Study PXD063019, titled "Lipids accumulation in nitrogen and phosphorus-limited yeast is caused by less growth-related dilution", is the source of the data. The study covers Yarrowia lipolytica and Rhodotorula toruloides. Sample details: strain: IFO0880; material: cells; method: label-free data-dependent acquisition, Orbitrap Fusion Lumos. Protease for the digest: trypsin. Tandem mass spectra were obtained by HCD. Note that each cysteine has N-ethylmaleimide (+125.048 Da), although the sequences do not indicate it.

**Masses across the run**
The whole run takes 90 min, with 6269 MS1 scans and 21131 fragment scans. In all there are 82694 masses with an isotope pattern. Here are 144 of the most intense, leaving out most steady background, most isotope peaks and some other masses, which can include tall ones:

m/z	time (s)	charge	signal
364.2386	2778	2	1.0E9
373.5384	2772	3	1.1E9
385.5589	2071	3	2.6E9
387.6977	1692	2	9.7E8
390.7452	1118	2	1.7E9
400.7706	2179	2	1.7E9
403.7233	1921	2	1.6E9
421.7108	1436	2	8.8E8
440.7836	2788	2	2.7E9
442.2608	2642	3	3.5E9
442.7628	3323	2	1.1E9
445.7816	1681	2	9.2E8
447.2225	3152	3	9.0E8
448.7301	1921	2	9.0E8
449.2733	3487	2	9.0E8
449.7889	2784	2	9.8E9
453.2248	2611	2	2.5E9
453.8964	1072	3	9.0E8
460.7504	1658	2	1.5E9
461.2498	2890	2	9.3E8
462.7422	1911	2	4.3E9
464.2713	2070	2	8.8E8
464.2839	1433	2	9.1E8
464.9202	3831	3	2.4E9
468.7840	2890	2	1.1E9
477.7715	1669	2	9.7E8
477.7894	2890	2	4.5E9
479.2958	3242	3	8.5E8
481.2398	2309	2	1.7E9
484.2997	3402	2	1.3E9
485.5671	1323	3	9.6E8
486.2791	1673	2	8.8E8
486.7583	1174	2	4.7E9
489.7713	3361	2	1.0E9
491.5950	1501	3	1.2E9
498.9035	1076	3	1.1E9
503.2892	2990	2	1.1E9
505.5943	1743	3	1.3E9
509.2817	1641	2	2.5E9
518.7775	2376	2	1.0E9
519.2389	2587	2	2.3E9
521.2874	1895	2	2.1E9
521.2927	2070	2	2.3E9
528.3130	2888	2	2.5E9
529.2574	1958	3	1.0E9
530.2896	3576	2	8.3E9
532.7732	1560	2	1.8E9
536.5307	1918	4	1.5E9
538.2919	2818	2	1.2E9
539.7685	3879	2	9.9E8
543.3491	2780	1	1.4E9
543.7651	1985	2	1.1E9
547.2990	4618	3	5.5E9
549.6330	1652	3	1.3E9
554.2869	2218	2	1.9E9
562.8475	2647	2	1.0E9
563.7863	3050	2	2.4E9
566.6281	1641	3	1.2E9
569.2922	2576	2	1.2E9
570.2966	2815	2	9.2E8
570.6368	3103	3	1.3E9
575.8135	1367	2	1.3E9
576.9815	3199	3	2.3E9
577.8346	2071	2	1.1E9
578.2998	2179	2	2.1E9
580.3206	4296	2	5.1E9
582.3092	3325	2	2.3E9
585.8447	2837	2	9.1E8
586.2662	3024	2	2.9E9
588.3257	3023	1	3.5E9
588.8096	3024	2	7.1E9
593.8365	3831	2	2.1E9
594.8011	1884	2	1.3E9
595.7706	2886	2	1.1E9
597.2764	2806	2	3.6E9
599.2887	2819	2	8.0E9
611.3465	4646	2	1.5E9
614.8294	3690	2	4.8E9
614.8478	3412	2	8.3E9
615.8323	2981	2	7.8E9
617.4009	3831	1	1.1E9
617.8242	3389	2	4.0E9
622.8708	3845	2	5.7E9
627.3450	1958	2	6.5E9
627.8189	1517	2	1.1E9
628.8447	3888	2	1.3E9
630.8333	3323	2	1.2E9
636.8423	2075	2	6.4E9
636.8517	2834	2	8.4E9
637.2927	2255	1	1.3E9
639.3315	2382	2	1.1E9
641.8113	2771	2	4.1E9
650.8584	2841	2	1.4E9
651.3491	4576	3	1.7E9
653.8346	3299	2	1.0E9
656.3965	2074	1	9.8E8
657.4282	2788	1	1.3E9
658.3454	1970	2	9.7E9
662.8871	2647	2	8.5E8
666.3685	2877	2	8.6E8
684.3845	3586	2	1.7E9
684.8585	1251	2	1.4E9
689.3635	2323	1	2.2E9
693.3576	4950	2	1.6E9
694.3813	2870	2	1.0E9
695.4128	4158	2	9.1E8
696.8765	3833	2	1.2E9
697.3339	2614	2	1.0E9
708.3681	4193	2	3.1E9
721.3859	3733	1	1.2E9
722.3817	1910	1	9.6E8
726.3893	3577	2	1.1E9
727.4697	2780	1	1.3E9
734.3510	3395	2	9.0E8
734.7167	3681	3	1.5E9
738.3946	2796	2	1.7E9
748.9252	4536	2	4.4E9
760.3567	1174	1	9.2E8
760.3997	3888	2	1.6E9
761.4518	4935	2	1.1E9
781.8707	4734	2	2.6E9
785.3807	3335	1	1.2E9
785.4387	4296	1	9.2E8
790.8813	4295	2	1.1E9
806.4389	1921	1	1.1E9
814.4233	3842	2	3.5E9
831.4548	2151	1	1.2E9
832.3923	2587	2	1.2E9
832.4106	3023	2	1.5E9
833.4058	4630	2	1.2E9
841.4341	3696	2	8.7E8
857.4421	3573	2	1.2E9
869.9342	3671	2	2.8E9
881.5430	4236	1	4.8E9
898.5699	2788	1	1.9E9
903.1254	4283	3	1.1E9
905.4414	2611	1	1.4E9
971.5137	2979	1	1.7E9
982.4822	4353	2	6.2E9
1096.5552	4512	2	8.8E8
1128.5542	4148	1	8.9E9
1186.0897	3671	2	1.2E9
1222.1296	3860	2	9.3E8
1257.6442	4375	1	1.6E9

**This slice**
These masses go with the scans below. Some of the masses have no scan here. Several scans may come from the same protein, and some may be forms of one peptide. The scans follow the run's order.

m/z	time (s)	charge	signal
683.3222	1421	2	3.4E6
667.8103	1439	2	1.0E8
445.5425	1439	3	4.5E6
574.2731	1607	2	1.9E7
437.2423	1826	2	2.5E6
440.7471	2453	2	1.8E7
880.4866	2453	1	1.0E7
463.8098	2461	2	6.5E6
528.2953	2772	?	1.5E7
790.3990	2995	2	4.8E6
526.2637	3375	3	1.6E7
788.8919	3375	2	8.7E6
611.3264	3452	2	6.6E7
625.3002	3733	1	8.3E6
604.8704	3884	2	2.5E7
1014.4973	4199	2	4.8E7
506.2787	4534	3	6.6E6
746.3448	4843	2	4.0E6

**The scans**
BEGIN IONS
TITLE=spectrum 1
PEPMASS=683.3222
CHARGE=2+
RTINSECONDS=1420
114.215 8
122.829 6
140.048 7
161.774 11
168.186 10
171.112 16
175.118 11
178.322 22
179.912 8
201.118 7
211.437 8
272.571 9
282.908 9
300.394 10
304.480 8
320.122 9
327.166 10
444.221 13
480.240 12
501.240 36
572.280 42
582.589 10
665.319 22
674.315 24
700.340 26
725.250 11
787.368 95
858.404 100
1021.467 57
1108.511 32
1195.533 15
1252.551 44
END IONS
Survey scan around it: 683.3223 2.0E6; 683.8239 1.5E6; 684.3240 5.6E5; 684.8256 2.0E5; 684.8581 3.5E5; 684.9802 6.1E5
What it could be:
* IGSSYASQAGGPDR (99%)
Protein: BRCA1-associated protein (AAT19DRAFT_9248, A0A2T0AJR7)
Fragment annotation:
| m/z | ion |
|---|---|
| 175.12 | y1 +R |
| 444.22 | y4 +GPD |
| 501.24 | y5 +G |
| 572.28 | y6 +A |
| 700.34 | y7 +Q |
| 787.37 | y8 +S |
| 858.40 | y9 +A |
| 1021.47 | y10 +Y |
| 1108.51 | y11 +S |
| 1195.53 | y12 +S |
| 1252.55 | y13 +G |
| 171.11 | b2 +IG |
| 327.17 | b4-H2O |
| 674.32 | p-H2O(2+) |

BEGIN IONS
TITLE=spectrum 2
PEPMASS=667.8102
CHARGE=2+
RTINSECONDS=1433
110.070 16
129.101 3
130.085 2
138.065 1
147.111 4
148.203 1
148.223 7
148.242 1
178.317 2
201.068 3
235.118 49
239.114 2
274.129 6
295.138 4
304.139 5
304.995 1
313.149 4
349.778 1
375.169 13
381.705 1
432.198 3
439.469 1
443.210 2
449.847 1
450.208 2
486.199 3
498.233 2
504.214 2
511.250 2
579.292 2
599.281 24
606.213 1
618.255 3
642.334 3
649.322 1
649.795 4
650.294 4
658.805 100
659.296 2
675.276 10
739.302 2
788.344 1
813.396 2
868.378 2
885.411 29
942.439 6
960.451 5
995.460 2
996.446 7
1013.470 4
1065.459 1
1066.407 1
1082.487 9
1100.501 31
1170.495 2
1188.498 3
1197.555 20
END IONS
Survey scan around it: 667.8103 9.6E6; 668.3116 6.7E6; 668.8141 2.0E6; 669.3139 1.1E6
What it could be:
* HPSQPIGNECK (99%)
Protein: RHTO0S03e11672g1_1 (RHTO0S_03e11672g, A0A061AM70)
Fragment annotation:
| m/z | ion |
|---|---|
| 147.11 | y1 +K |
| 375.17 | y2 +C |
| 504.21 | y3 +E |
| 618.26 | y4 +N |
| 675.28 | y5 +G |
| 885.41 | y7 +PI |
| 443.21 | y7(2+) |
| 1013.47 | y8 +Q |
| 1100.50 | y9 +S |
| 1197.56 | y10 +P |
| 599.28 | y10(2+) |
| 235.12 | b2 +HP |
| 450.21 | b4 +SQ |
| 960.45 | b9 |
| 1188.50 | b10 +C |
| 129.10 | y1-H2O |
| 130.09 | y1-NH3 |
| 486.20 | y3-H2O |
| 868.38 | y7-NH3 |
| 995.46 | y8-H2O |
| 996.45 | y8-NH3 |
| 498.23 | y8-H2O(2+) |
| 1082.49 | y9-H2O |
| 304.14 | b3-H2O |
| 432.20 | b4-H2O |
| 642.33 | b6-H2O |
| 813.40 | b8-H2O |
| 942.44 | b9-H2O |
| 1170.50 | b10-H2O |
| 658.81 | p-H2O(2+) |
| 659.30 | p-NH3(2+) |
| 295.14 | internal PSQ-H2O |
| 313.15 | internal PSQ |
| 511.25 | internal PIGNE |
| 739.30 | internal PIGNEC |
| 110.07 | imm(H) |

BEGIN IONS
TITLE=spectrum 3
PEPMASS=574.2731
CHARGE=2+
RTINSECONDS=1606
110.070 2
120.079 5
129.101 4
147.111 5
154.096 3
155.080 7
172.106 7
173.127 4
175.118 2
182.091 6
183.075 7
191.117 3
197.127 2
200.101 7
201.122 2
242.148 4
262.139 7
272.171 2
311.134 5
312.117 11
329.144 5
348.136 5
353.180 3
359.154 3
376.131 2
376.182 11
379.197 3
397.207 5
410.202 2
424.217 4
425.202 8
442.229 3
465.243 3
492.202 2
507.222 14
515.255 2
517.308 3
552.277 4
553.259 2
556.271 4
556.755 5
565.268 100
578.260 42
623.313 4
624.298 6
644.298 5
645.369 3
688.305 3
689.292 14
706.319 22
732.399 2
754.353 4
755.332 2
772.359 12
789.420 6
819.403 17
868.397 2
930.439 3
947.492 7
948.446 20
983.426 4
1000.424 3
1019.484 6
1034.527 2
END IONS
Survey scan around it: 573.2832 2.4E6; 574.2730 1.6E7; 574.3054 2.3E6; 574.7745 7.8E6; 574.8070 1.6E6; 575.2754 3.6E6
What it could be:
* QAELQAMNDK (99%)
Protein: Class E vacuolar protein-sorting machinery protein HSE1 (FGENESH: predicted gene_1.808, A0A0K3C8K1)
Fragment annotation:
| m/z | ion |
|---|---|
| 147.11 | y1 +K |
| 262.14 | y2 +D |
| 376.18 | y3 +N |
| 507.22 | y4 +M |
| 578.26 | y5 +A |
| 706.32 | y6 +Q |
| 819.40 | y7 +L |
| 410.20 | y7(2+) |
| 948.45 | y8 +E |
| 1019.48 | y9 +A |
| 200.10 | b2 +QA |
| 329.14 | b3 +E |
| 442.23 | b4 +L |
| 772.36 | b7 +QAM |
| 129.10 | y1-H2O |
| 359.15 | y3-NH3 |
| 688.31 | y6-H2O |
| 689.29 | y6-NH3 |
| 930.44 | y8-H2O |
| 182.09 | b2-H2O |
| 183.08 | b2-NH3 |
| 311.13 | b3-H2O |
| 312.12 | b3-NH3 |
| 424.22 | b4-H2O |
| 425.20 | b4-NH3 |
| 552.28 | b5-H2O |
| 553.26 | b5-NH3 |
| 623.31 | b6-H2O |
| 624.30 | b6-NH3 |
| 754.35 | b7-H2O |
| 755.33 | b7-NH3 |
| 868.40 | b8-H2O |
| 983.43 | b9-H2O |
| 172.11 | a2 |
| 565.27 | p-H2O(2+) |
| 242.15 | internal LQ |
Probable second peptide in the scan: LSGTGSQGATIR (2+, m/z 574.31): y1 175.12, b2 201.12, y5 517.31, y6 645.37, y7 732.40, y8 789.42, y10 947.49, y11 1034.53

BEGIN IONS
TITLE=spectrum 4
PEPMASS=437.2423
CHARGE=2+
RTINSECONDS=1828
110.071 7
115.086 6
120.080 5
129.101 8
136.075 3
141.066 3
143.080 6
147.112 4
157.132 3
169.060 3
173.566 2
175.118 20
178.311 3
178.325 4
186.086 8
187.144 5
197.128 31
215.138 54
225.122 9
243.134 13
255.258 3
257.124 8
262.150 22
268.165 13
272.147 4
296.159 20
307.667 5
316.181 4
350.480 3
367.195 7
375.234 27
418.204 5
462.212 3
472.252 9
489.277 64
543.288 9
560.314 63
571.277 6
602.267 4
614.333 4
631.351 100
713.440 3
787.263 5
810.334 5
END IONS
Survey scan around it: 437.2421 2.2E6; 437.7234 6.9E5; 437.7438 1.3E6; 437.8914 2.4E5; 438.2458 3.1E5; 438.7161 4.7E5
What it could be:
* ELAANLSR (99%)
Protein: BY PROTMAP: gi|342320871|gb|EGU12809.1| SCF E3 ubiquitin ligase complex F-box protein grrA [Rhodotorula glutinis ATCC 204091] (FGENESH: predicted gene_5.144, A0A0K3CCV1)
Fragment annotation:
| m/z | ion |
|---|---|
| 175.12 | y1 +R |
| 262.15 | y2 +S |
| 375.23 | y3 +L |
| 489.28 | y4 +N |
| 560.31 | y5 +A |
| 631.35 | y6 +A |
| 316.18 | y6(2+) |
| 243.13 | b2 +EL |
| 472.25 | y4-NH3 |
| 543.29 | y5-NH3 |
| 272.15 | y5-NH3(2+) |
| 307.67 | y6-NH3(2+) |
| 225.12 | b2-H2O |
| 296.16 | b3-H2O |
| 367.20 | b4-H2O |
| 215.14 | a2 |
| 115.09 | internal AA-CO |
| 143.08 | internal AA |
| 186.09 | internal AN |
| 257.12 | internal AAN |

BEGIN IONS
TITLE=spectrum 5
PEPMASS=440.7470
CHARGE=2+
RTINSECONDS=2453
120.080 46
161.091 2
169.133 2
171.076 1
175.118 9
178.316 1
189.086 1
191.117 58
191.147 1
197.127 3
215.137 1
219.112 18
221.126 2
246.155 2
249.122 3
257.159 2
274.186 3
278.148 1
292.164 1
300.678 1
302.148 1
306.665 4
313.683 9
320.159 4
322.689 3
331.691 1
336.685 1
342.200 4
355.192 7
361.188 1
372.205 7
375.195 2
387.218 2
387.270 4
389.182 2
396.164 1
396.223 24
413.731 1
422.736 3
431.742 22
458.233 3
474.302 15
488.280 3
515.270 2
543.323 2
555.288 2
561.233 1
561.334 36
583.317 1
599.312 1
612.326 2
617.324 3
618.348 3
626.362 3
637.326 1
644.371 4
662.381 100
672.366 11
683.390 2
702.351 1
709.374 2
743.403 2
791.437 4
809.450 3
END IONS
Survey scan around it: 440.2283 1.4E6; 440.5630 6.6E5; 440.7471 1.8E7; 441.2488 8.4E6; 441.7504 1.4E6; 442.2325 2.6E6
What it could be:
* AFTSSLVR (99%)
Protein: Class E vacuolar protein-sorting machinery protein HSE1 (FGENESH: predicted gene_1.808, A0A0K3C8K1)
Fragment annotation:
| m/z | ion |
|---|---|
| 175.12 | y1 +R |
| 274.19 | y2 +V |
| 387.27 | y3 +L |
| 474.30 | y4 +S |
| 561.33 | y5 +S |
| 662.38 | y6 +T |
| 331.69 | y6(2+) |
| 809.45 | y7 +F |
| 219.11 | b2 +AF |
| 320.16 | b3 +T |
| 257.16 | y2-NH3 |
| 543.32 | y5-H2O |
| 644.37 | y6-H2O |
| 322.69 | y6-H2O(2+) |
| 791.44 | y7-H2O |
| 396.22 | y7-H2O(2+) |
| 302.15 | b3-H2O |
| 389.18 | b4-H2O |
| 191.12 | a2 |
| 292.16 | a3 |
| 431.74 | p-H2O(2+) |
| 161.09 | internal TS-CO |
| 171.08 | internal TS-H2O |
| 189.09 | internal TS |
| 221.13 | internal FT-CO |
| 249.12 | internal FT |
| 120.08 | imm(F) |

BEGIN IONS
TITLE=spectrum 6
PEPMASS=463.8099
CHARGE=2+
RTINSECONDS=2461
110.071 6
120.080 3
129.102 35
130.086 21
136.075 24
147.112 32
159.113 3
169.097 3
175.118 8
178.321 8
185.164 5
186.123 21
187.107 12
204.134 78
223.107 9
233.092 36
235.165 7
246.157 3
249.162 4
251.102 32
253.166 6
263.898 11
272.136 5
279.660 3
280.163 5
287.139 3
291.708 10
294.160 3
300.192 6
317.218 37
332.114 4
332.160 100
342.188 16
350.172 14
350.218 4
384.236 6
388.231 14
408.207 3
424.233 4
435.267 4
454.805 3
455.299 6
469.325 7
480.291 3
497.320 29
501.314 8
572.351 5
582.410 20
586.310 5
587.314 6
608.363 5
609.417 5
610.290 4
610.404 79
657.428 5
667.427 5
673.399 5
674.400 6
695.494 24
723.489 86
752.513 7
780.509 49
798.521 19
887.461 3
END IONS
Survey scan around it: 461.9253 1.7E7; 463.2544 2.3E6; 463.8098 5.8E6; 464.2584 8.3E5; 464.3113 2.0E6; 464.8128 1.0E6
What it could be:
* LRNLILGK (95%)
Protein: BY PROTMAP: gi|342320871|gb|EGU12809.1| SCF E3 ubiquitin ligase complex F-box protein grrA [Rhodotorula glutinis ATCC 204091] (FGENESH: predicted gene_5.144, A0A0K3CCV1)
Fragment annotation:
| m/z | ion |
|---|---|
| 147.11 | y1 +K |
| 204.13 | y2 +G |
| 317.22 | y3 +L |
| 657.43 | y6 +NLI |
| 384.24 | b3 +LRN |
| 497.32 | b4 +L |
| 249.16 | b4(2+) |
| 610.40 | b5 +I |
| 723.49 | b6 +L |
| 780.51 | b7 +G |
| 129.10 | y1-H2O |
| 130.09 | y1-NH3 |
| 186.12 | y2-H2O |
| 187.11 | y2-NH3 |
| 300.19 | y3-NH3 |
| 253.17 | b2-NH3 |
| 480.29 | b4-NH3 |
| 469.33 | a4 |
| 582.41 | a5 |
| 695.49 | a6 |
| 752.51 | a7 |
| 454.81 | p-H2O(2+) |
| 455.30 | p-NH3(2+) |

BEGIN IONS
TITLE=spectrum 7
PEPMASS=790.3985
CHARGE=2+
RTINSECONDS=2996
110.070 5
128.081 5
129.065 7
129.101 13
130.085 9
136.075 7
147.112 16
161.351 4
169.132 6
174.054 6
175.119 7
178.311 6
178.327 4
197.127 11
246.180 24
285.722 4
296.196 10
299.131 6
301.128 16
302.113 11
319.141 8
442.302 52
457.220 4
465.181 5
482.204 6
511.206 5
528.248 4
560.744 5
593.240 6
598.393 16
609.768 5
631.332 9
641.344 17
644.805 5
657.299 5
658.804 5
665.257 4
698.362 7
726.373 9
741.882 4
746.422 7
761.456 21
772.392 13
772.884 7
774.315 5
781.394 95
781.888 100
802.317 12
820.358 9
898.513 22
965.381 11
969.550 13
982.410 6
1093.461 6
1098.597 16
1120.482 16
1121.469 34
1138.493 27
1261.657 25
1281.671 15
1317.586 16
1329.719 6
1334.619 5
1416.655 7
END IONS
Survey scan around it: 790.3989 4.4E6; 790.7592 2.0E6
What it could be:
* QW(kyn)YEAHYGVPVVK (90%)
Protein: 40S ribosomal protein S8 (RHTO0S_10e04632g, A0A061BDN5)
Fragment annotation:
| m/z | ion |
|---|---|
| 147.11 | y1 +K |
| 246.18 | y2 +V |
| 442.30 | y4 +PV |
| 598.39 | y6 +GV |
| 761.46 | y7 +Y |
| 898.51 | y8 +H |
| 969.55 | y9 +A |
| 1098.60 | y10 +E |
| 1261.66 | y11 +Y |
| 631.33 | y11(2+) |
| 726.37 | y12(2+) +W(kyn) |
| 319.14 | b2 +QW(kyn) |
| 482.20 | b3 +Y |
| 982.41 | b7 |
| 1138.49 | b9 +GV |
| 1334.62 | b11 +PV |
| 129.10 | y1-H2O |
| 130.09 | y1-NH3 |
| 301.13 | b2-H2O |
| 302.11 | b2-NH3 |
| 465.18 | b3-NH3 |
| 593.24 | b4-H2O |
| 665.26 | b5-NH3 |
| 802.32 | b6-NH3 |
| 965.38 | b7-NH3 |
| 511.21 | b8-H2O(2+) |
| 1120.48 | b9-H2O |
| 1121.47 | b9-NH3 |
| 560.74 | b9-H2O(2+) |
| 609.77 | b10-NH3(2+) |
| 1317.59 | b11-NH3 |
| 658.80 | b11-H2O(2+) |
| 1416.66 | b12-NH3 |
| 781.39 | p-H2O(2+) |
| 781.89 | p-NH3(2+) |
| 169.13 | internal VP-CO |
| 197.13 | internal VP |
| 296.20 | internal VPV |
| 457.22 | internal HYGV |
| 110.07 | imm(H) |
| 136.08 | imm(Y) |

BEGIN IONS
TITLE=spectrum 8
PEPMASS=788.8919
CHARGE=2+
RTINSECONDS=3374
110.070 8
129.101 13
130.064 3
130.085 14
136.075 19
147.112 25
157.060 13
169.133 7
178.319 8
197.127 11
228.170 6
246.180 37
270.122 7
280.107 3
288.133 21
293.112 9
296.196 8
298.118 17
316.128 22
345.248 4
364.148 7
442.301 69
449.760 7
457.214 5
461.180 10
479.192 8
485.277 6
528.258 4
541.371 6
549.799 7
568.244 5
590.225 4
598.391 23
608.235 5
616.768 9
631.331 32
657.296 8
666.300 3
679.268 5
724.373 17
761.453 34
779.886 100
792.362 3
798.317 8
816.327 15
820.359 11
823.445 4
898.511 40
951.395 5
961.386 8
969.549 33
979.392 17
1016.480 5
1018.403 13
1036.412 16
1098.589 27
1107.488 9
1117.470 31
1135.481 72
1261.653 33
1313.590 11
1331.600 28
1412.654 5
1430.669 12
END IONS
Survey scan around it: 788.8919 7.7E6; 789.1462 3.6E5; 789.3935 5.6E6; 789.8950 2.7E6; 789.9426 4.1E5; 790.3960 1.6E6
Compared with scan 7, this peptide measures about 3.01 Da lighter. Shared peaks include scan 7's y4, y6, y7, y8, y9, y10, y11 and y11(2+). Moved by the same mass: scan 7's b2 to 316.13, b3 to 479.19, b7 to 979.39, b9 to 1135.48, b11 to 1331.60.
What it could be:
* Q(deam)WYEAHYGVPVVK (99%)
Protein: 40S ribosomal protein S8 (RHTO0S_10e04632g, A0A061BDN5)
Fragment annotation:
| m/z | ion |
|---|---|
| 147.11 | y1 +K |
| 246.18 | y2 +V |
| 345.25 | y3 +V |
| 442.30 | y4 +P |
| 541.37 | y5 +V |
| 598.39 | y6 +G |
| 761.45 | y7 +Y |
| 898.51 | y8 +H |
| 449.76 | y8(2+) |
| 969.55 | y9 +A |
| 485.28 | y9(2+) |
| 1098.59 | y10 +E |
| 549.80 | y10(2+) |
| 1261.65 | y11 +Y |
| 631.33 | y11(2+) |
| 724.37 | y12(2+) +W |
| 316.13 | b2 +Q(deam)W |
| 479.19 | b3 +Y |
| 608.24 | b4 +E |
| 679.27 | b5 +A |
| 816.33 | b6 +H |
| 979.39 | b7 +Y |
| 1036.41 | b8 +G |
| 1135.48 | b9 +V |
| 568.24 | b9(2+) |
| 616.77 | b10(2+) +P |
| 1331.60 | b11 +V |
| 666.30 | b11(2+) |
| 1430.67 | b12 +V |
| 129.10 | y1-H2O |
| 130.09 | y1-NH3 |
| 228.17 | y2-H2O |
| 298.12 | b2-H2O |
| 461.18 | b3-H2O |
| 590.23 | b4-H2O |
| 798.32 | b6-H2O |
| 961.39 | b7-H2O |
| 1018.40 | b8-H2O |
| 1117.47 | b9-H2O |
| 1313.59 | b11-H2O |
| 657.30 | b11-H2O(2+) |
| 1412.65 | b12-H2O |
| 288.13 | a2 |
| 951.40 | a7 |
| 1107.49 | a9 |
| 779.89 | p-H2O(2+) |
| 169.13 | internal VP-CO |
| 197.13 | internal VP |
| 293.11 | internal YE |
| 296.20 | internal VPV |
| 364.15 | internal YEA |
| 110.07 | imm(H) |
| 136.08 | imm(Y) |

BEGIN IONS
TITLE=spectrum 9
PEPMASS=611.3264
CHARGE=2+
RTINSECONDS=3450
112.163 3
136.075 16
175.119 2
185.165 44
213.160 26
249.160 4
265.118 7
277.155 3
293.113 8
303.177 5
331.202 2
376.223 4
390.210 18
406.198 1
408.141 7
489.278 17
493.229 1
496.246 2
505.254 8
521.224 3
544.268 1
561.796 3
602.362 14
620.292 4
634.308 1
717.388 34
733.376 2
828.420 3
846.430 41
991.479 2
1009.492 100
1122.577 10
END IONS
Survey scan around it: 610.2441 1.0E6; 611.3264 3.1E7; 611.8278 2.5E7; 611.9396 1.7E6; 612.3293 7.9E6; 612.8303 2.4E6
What it could be:
* VLYEDLVSGAR (99%)
Protein: Pentatricopeptide repeat protein (Rt10032_c05g2466, A0A511KDH9)
Fragment annotation:
| m/z | ion |
|---|---|
| 175.12 | y1 +R |
| 303.18 | y3 +GA |
| 390.21 | y4 +S |
| 489.28 | y5 +V |
| 602.36 | y6 +L |
| 717.39 | y7 +D |
| 846.43 | y8 +E |
| 1009.49 | y9 +Y |
| 505.25 | y9(2+) |
| 1122.58 | y10 +L |
| 561.80 | y10(2+) |
| 213.16 | b2 +VL |
| 376.22 | b3 +Y |
| 620.29 | b5 +ED |
| 733.38 | b6 +L |
| 828.42 | y8-H2O |
| 991.48 | y9-H2O |
| 496.25 | y9-H2O(2+) |
| 185.17 | a2 |
| 249.16 | internal LY-CO |
| 265.12 | internal YE-CO |
| 277.16 | internal LY |
| 293.11 | internal YE |
| 406.20 | internal LYE |
| 408.14 | internal YED |
| 521.22 | internal LYED |
| 136.08 | imm(Y) |

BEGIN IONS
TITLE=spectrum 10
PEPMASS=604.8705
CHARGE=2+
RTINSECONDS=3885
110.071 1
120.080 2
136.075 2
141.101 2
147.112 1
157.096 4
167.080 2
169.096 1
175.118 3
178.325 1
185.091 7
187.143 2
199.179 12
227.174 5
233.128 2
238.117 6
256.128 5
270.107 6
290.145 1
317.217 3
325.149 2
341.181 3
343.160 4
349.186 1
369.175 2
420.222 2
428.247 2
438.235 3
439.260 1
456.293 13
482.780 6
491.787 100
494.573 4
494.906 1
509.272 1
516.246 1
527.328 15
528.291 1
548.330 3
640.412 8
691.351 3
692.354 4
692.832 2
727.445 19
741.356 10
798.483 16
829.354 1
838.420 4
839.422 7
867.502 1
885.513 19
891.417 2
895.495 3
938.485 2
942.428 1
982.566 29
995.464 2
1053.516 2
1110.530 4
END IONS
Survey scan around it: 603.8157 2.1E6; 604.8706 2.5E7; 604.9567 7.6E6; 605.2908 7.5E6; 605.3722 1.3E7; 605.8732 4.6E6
What it could be:
* LLPSASLAPALR (99%)
Protein: BY PROTMAP: gi|342320871|gb|EGU12809.1| SCF E3 ubiquitin ligase complex F-box protein grrA [Rhodotorula glutinis ATCC 204091] (FGENESH: predicted gene_5.144, A0A0K3CCV1)
Fragment annotation:
| m/z | ion |
|---|---|
| 175.12 | y1 +R |
| 456.29 | y4 +PAL |
| 527.33 | y5 +A |
| 640.41 | y6 +L |
| 727.45 | y7 +S |
| 798.48 | y8 +A |
| 885.51 | y9 +S |
| 982.57 | y10 +P |
| 491.79 | y10(2+) |
| 548.33 | y11(2+) +L |
| 227.17 | b2 +LL |
| 439.26 | y4-NH3 |
| 867.50 | y9-H2O |
| 482.78 | y10-H2O(2+) |
| 199.18 | a2 |
| 141.10 | internal AP-CO |
| 157.10 | internal PS-CO |
| 167.08 | internal PS-H2O |
| 169.10 | internal AP |
| 185.09 | internal PS |
| 238.12 | internal PSA-H2O |
| 256.13 | internal PSA |
| 343.16 | internal PSAS |

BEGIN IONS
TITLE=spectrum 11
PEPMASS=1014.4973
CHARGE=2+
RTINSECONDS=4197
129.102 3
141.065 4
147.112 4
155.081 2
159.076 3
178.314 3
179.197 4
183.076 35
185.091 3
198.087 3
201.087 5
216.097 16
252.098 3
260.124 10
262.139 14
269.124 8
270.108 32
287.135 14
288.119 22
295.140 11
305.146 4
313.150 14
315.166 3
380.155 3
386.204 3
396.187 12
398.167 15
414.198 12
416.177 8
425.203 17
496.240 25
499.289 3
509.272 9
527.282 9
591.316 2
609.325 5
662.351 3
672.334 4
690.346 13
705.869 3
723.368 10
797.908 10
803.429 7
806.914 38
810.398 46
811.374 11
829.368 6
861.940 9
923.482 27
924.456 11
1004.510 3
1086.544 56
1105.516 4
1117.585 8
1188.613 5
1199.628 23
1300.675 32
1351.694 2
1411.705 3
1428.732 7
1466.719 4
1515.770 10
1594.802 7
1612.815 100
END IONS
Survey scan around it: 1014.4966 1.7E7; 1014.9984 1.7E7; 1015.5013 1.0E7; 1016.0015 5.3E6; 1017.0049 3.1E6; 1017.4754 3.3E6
What it could be:
* (ac)-SASQPSQTLYISNIAYDK (99%)
Protein: Pentatricopeptide repeat protein (Rt10032_c05g2466, A0A511KDH9)
Fragment annotation:
| m/z | ion |
|---|---|
| 147.11 | y1 +K |
| 262.14 | y2 +D |
| 425.20 | y3 +Y |
| 496.24 | y4 +A |
| 609.33 | y5 +I |
| 723.37 | y6 +N |
| 810.40 | y7 +S |
| 923.48 | y8 +I |
| 1086.54 | y9 +Y |
| 1199.63 | y10 +L |
| 1300.68 | y11 +T |
| 1428.73 | y12 +Q |
| 1515.77 | y13 +S |
| 1612.82 | y14 +P |
| 806.91 | y14(2+) |
| 201.09 | b2 +(ac)-SA |
| 288.12 | b3 +S |
| 416.18 | b4 +Q |
| 829.37 | b8 |
| 1105.52 | b10 +LY |
| 129.10 | y1-H2O |
| 591.32 | y5-H2O |
| 1411.71 | y12-NH3 |
| 705.87 | y12-H2O(2+) |
| 1594.80 | y14-H2O |
| 797.91 | y14-H2O(2+) |
| 861.94 | y15-H2O(2+) |
| 183.08 | b2-H2O |
| 270.11 | b3-H2O |
| 398.17 | b4-H2O |
| 260.12 | a3 |
| 141.07 | internal AS-H2O |
| 159.08 | internal AS |
| 185.09 | internal PS |
| 198.09 | internal SQ-H2O |
| 216.10 | internal SQ |
| 269.12 | internal ASQ-H2O |
| 287.14 | internal ASQ |
| 295.14 | internal SQP-H2O |
| 313.15 | internal SQP |
| 315.17 | internal ISN |
| 386.20 | internal SNIA |
| 414.20 | internal PSQT |
| 527.28 | internal PSQTL |
| 690.35 | internal PSQTLY |

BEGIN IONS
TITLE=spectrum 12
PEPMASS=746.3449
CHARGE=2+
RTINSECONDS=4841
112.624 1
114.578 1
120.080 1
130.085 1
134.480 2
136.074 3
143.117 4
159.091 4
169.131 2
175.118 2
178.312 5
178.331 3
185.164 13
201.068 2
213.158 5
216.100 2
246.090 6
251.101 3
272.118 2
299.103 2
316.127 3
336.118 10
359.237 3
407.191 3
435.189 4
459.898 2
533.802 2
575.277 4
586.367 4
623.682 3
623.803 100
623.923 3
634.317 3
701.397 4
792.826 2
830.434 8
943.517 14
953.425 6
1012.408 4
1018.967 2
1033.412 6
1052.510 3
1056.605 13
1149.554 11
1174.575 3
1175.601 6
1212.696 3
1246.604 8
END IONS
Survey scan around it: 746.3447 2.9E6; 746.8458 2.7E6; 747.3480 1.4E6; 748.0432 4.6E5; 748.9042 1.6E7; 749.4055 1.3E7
What it could be:
* MNPPVGFDSWWR (90%)
Protein: RHTO0S05e07800g1_1 (RHTO0S_05e07800g, A0A061ATC3)
Fragment annotation:
| m/z | ion |
|---|---|
| 175.12 | y1 +R |
| 634.32 | y4 +SWW |
| 953.43 | y7 +GFD |
| 1052.51 | y8 +V |
| 1149.55 | y9 +P |
| 575.28 | y9(2+) |
| 1246.60 | y10 +P |
| 623.80 | y10(2+) |
| 246.09 | b2 +MN |
| 120.08 | imm(F) |
| 159.09 | imm(W) |

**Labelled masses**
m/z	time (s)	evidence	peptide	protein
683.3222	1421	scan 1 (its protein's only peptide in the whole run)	IGSSYASQAGGPDR	BRCA1-associated protein (A0A2T0AJR7) (rests on one peptide)
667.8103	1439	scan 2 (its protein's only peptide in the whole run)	HPSQPIGNECK	RHTO0S03e11672g1_1 (A0A061AM70) (rests on one peptide)
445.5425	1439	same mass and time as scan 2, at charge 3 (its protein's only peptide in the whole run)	HPSQPIGNECK	RHTO0S03e11672g1_1 (A0A061AM70) (rests on one peptide)
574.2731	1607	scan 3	QAELQAMNDK	Class E vacuolar protein-sorting machinery protein HSE1 (A0A0K3C8K1)
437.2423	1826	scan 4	ELAANLSR	BY PROTMAP: gi|342320871|gb|EGU12809.1| SCF E3 ubiquitin ligase complex F-box protein grrA [Rhodotorula glutinis ATCC 204091] (A0A0K3CCV1)
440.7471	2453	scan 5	AFTSSLVR	Class E vacuolar protein-sorting machinery protein HSE1 (A0A0K3C8K1)
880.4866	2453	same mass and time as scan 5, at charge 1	AFTSSLVR	Class E vacuolar protein-sorting machinery protein HSE1 (A0A0K3C8K1)
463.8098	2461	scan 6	LRNLILGK	BY PROTMAP: gi|342320871|gb|EGU12809.1| SCF E3 ubiquitin ligase complex F-box protein grrA [Rhodotorula glutinis ATCC 204091] (A0A0K3CCV1)
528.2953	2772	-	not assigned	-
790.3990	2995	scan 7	QW(kyn)YEAHYGVPVVK	40S ribosomal protein S8 (A0A061BDN5)
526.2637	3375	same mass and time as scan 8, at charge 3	Q(deam)WYEAHYGVPVVK	40S ribosomal protein S8 (A0A061BDN5)
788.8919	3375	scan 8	Q(deam)WYEAHYGVPVVK	40S ribosomal protein S8 (A0A061BDN5)
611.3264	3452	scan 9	VLYEDLVSGAR	Pentatricopeptide repeat protein (A0A511KDH9)
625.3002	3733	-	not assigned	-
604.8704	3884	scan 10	LLPSASLAPALR	BY PROTMAP: gi|342320871|gb|EGU12809.1| SCF E3 ubiquitin ligase complex F-box protein grrA [Rhodotorula glutinis ATCC 204091] (A0A0K3CCV1)
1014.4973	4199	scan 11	(ac)-SASQPSQTLYISNIAYDK	Pentatricopeptide repeat protein (A0A511KDH9)
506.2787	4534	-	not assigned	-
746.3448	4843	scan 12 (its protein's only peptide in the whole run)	MNPPVGFDSWWR	RHTO0S05e07800g1_1 (A0A061ATC3) (rests on one peptide)

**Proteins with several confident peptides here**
- Scans 3 and 5: 2 peptides of Class E vacuolar protein-sorting machinery protein HSE1 (FGENESH: predicted gene_1.808, A0A0K3C8K1). These scans cover residues 89-96 and 354-363 of its 744 residues.
- Scans 4, 6 and 10: 3 peptides of BY PROTMAP: gi|342320871|gb|EGU12809.1| SCF E3 ubiquitin ligase complex F-box protein grrA [Rhodotorula glutinis ATCC 204091] (FGENESH: predicted gene_5.144, A0A0K3CCV1). These scans cover residues 126-137, 454-461 and 524-531 of its 959 residues.
- Scans 9 and 11: 2 peptides of Pentatricopeptide repeat protein (Rt10032_c05g2466, A0A511KDH9). These scans cover residues 2-19 and 674-684 of its 1031 residues.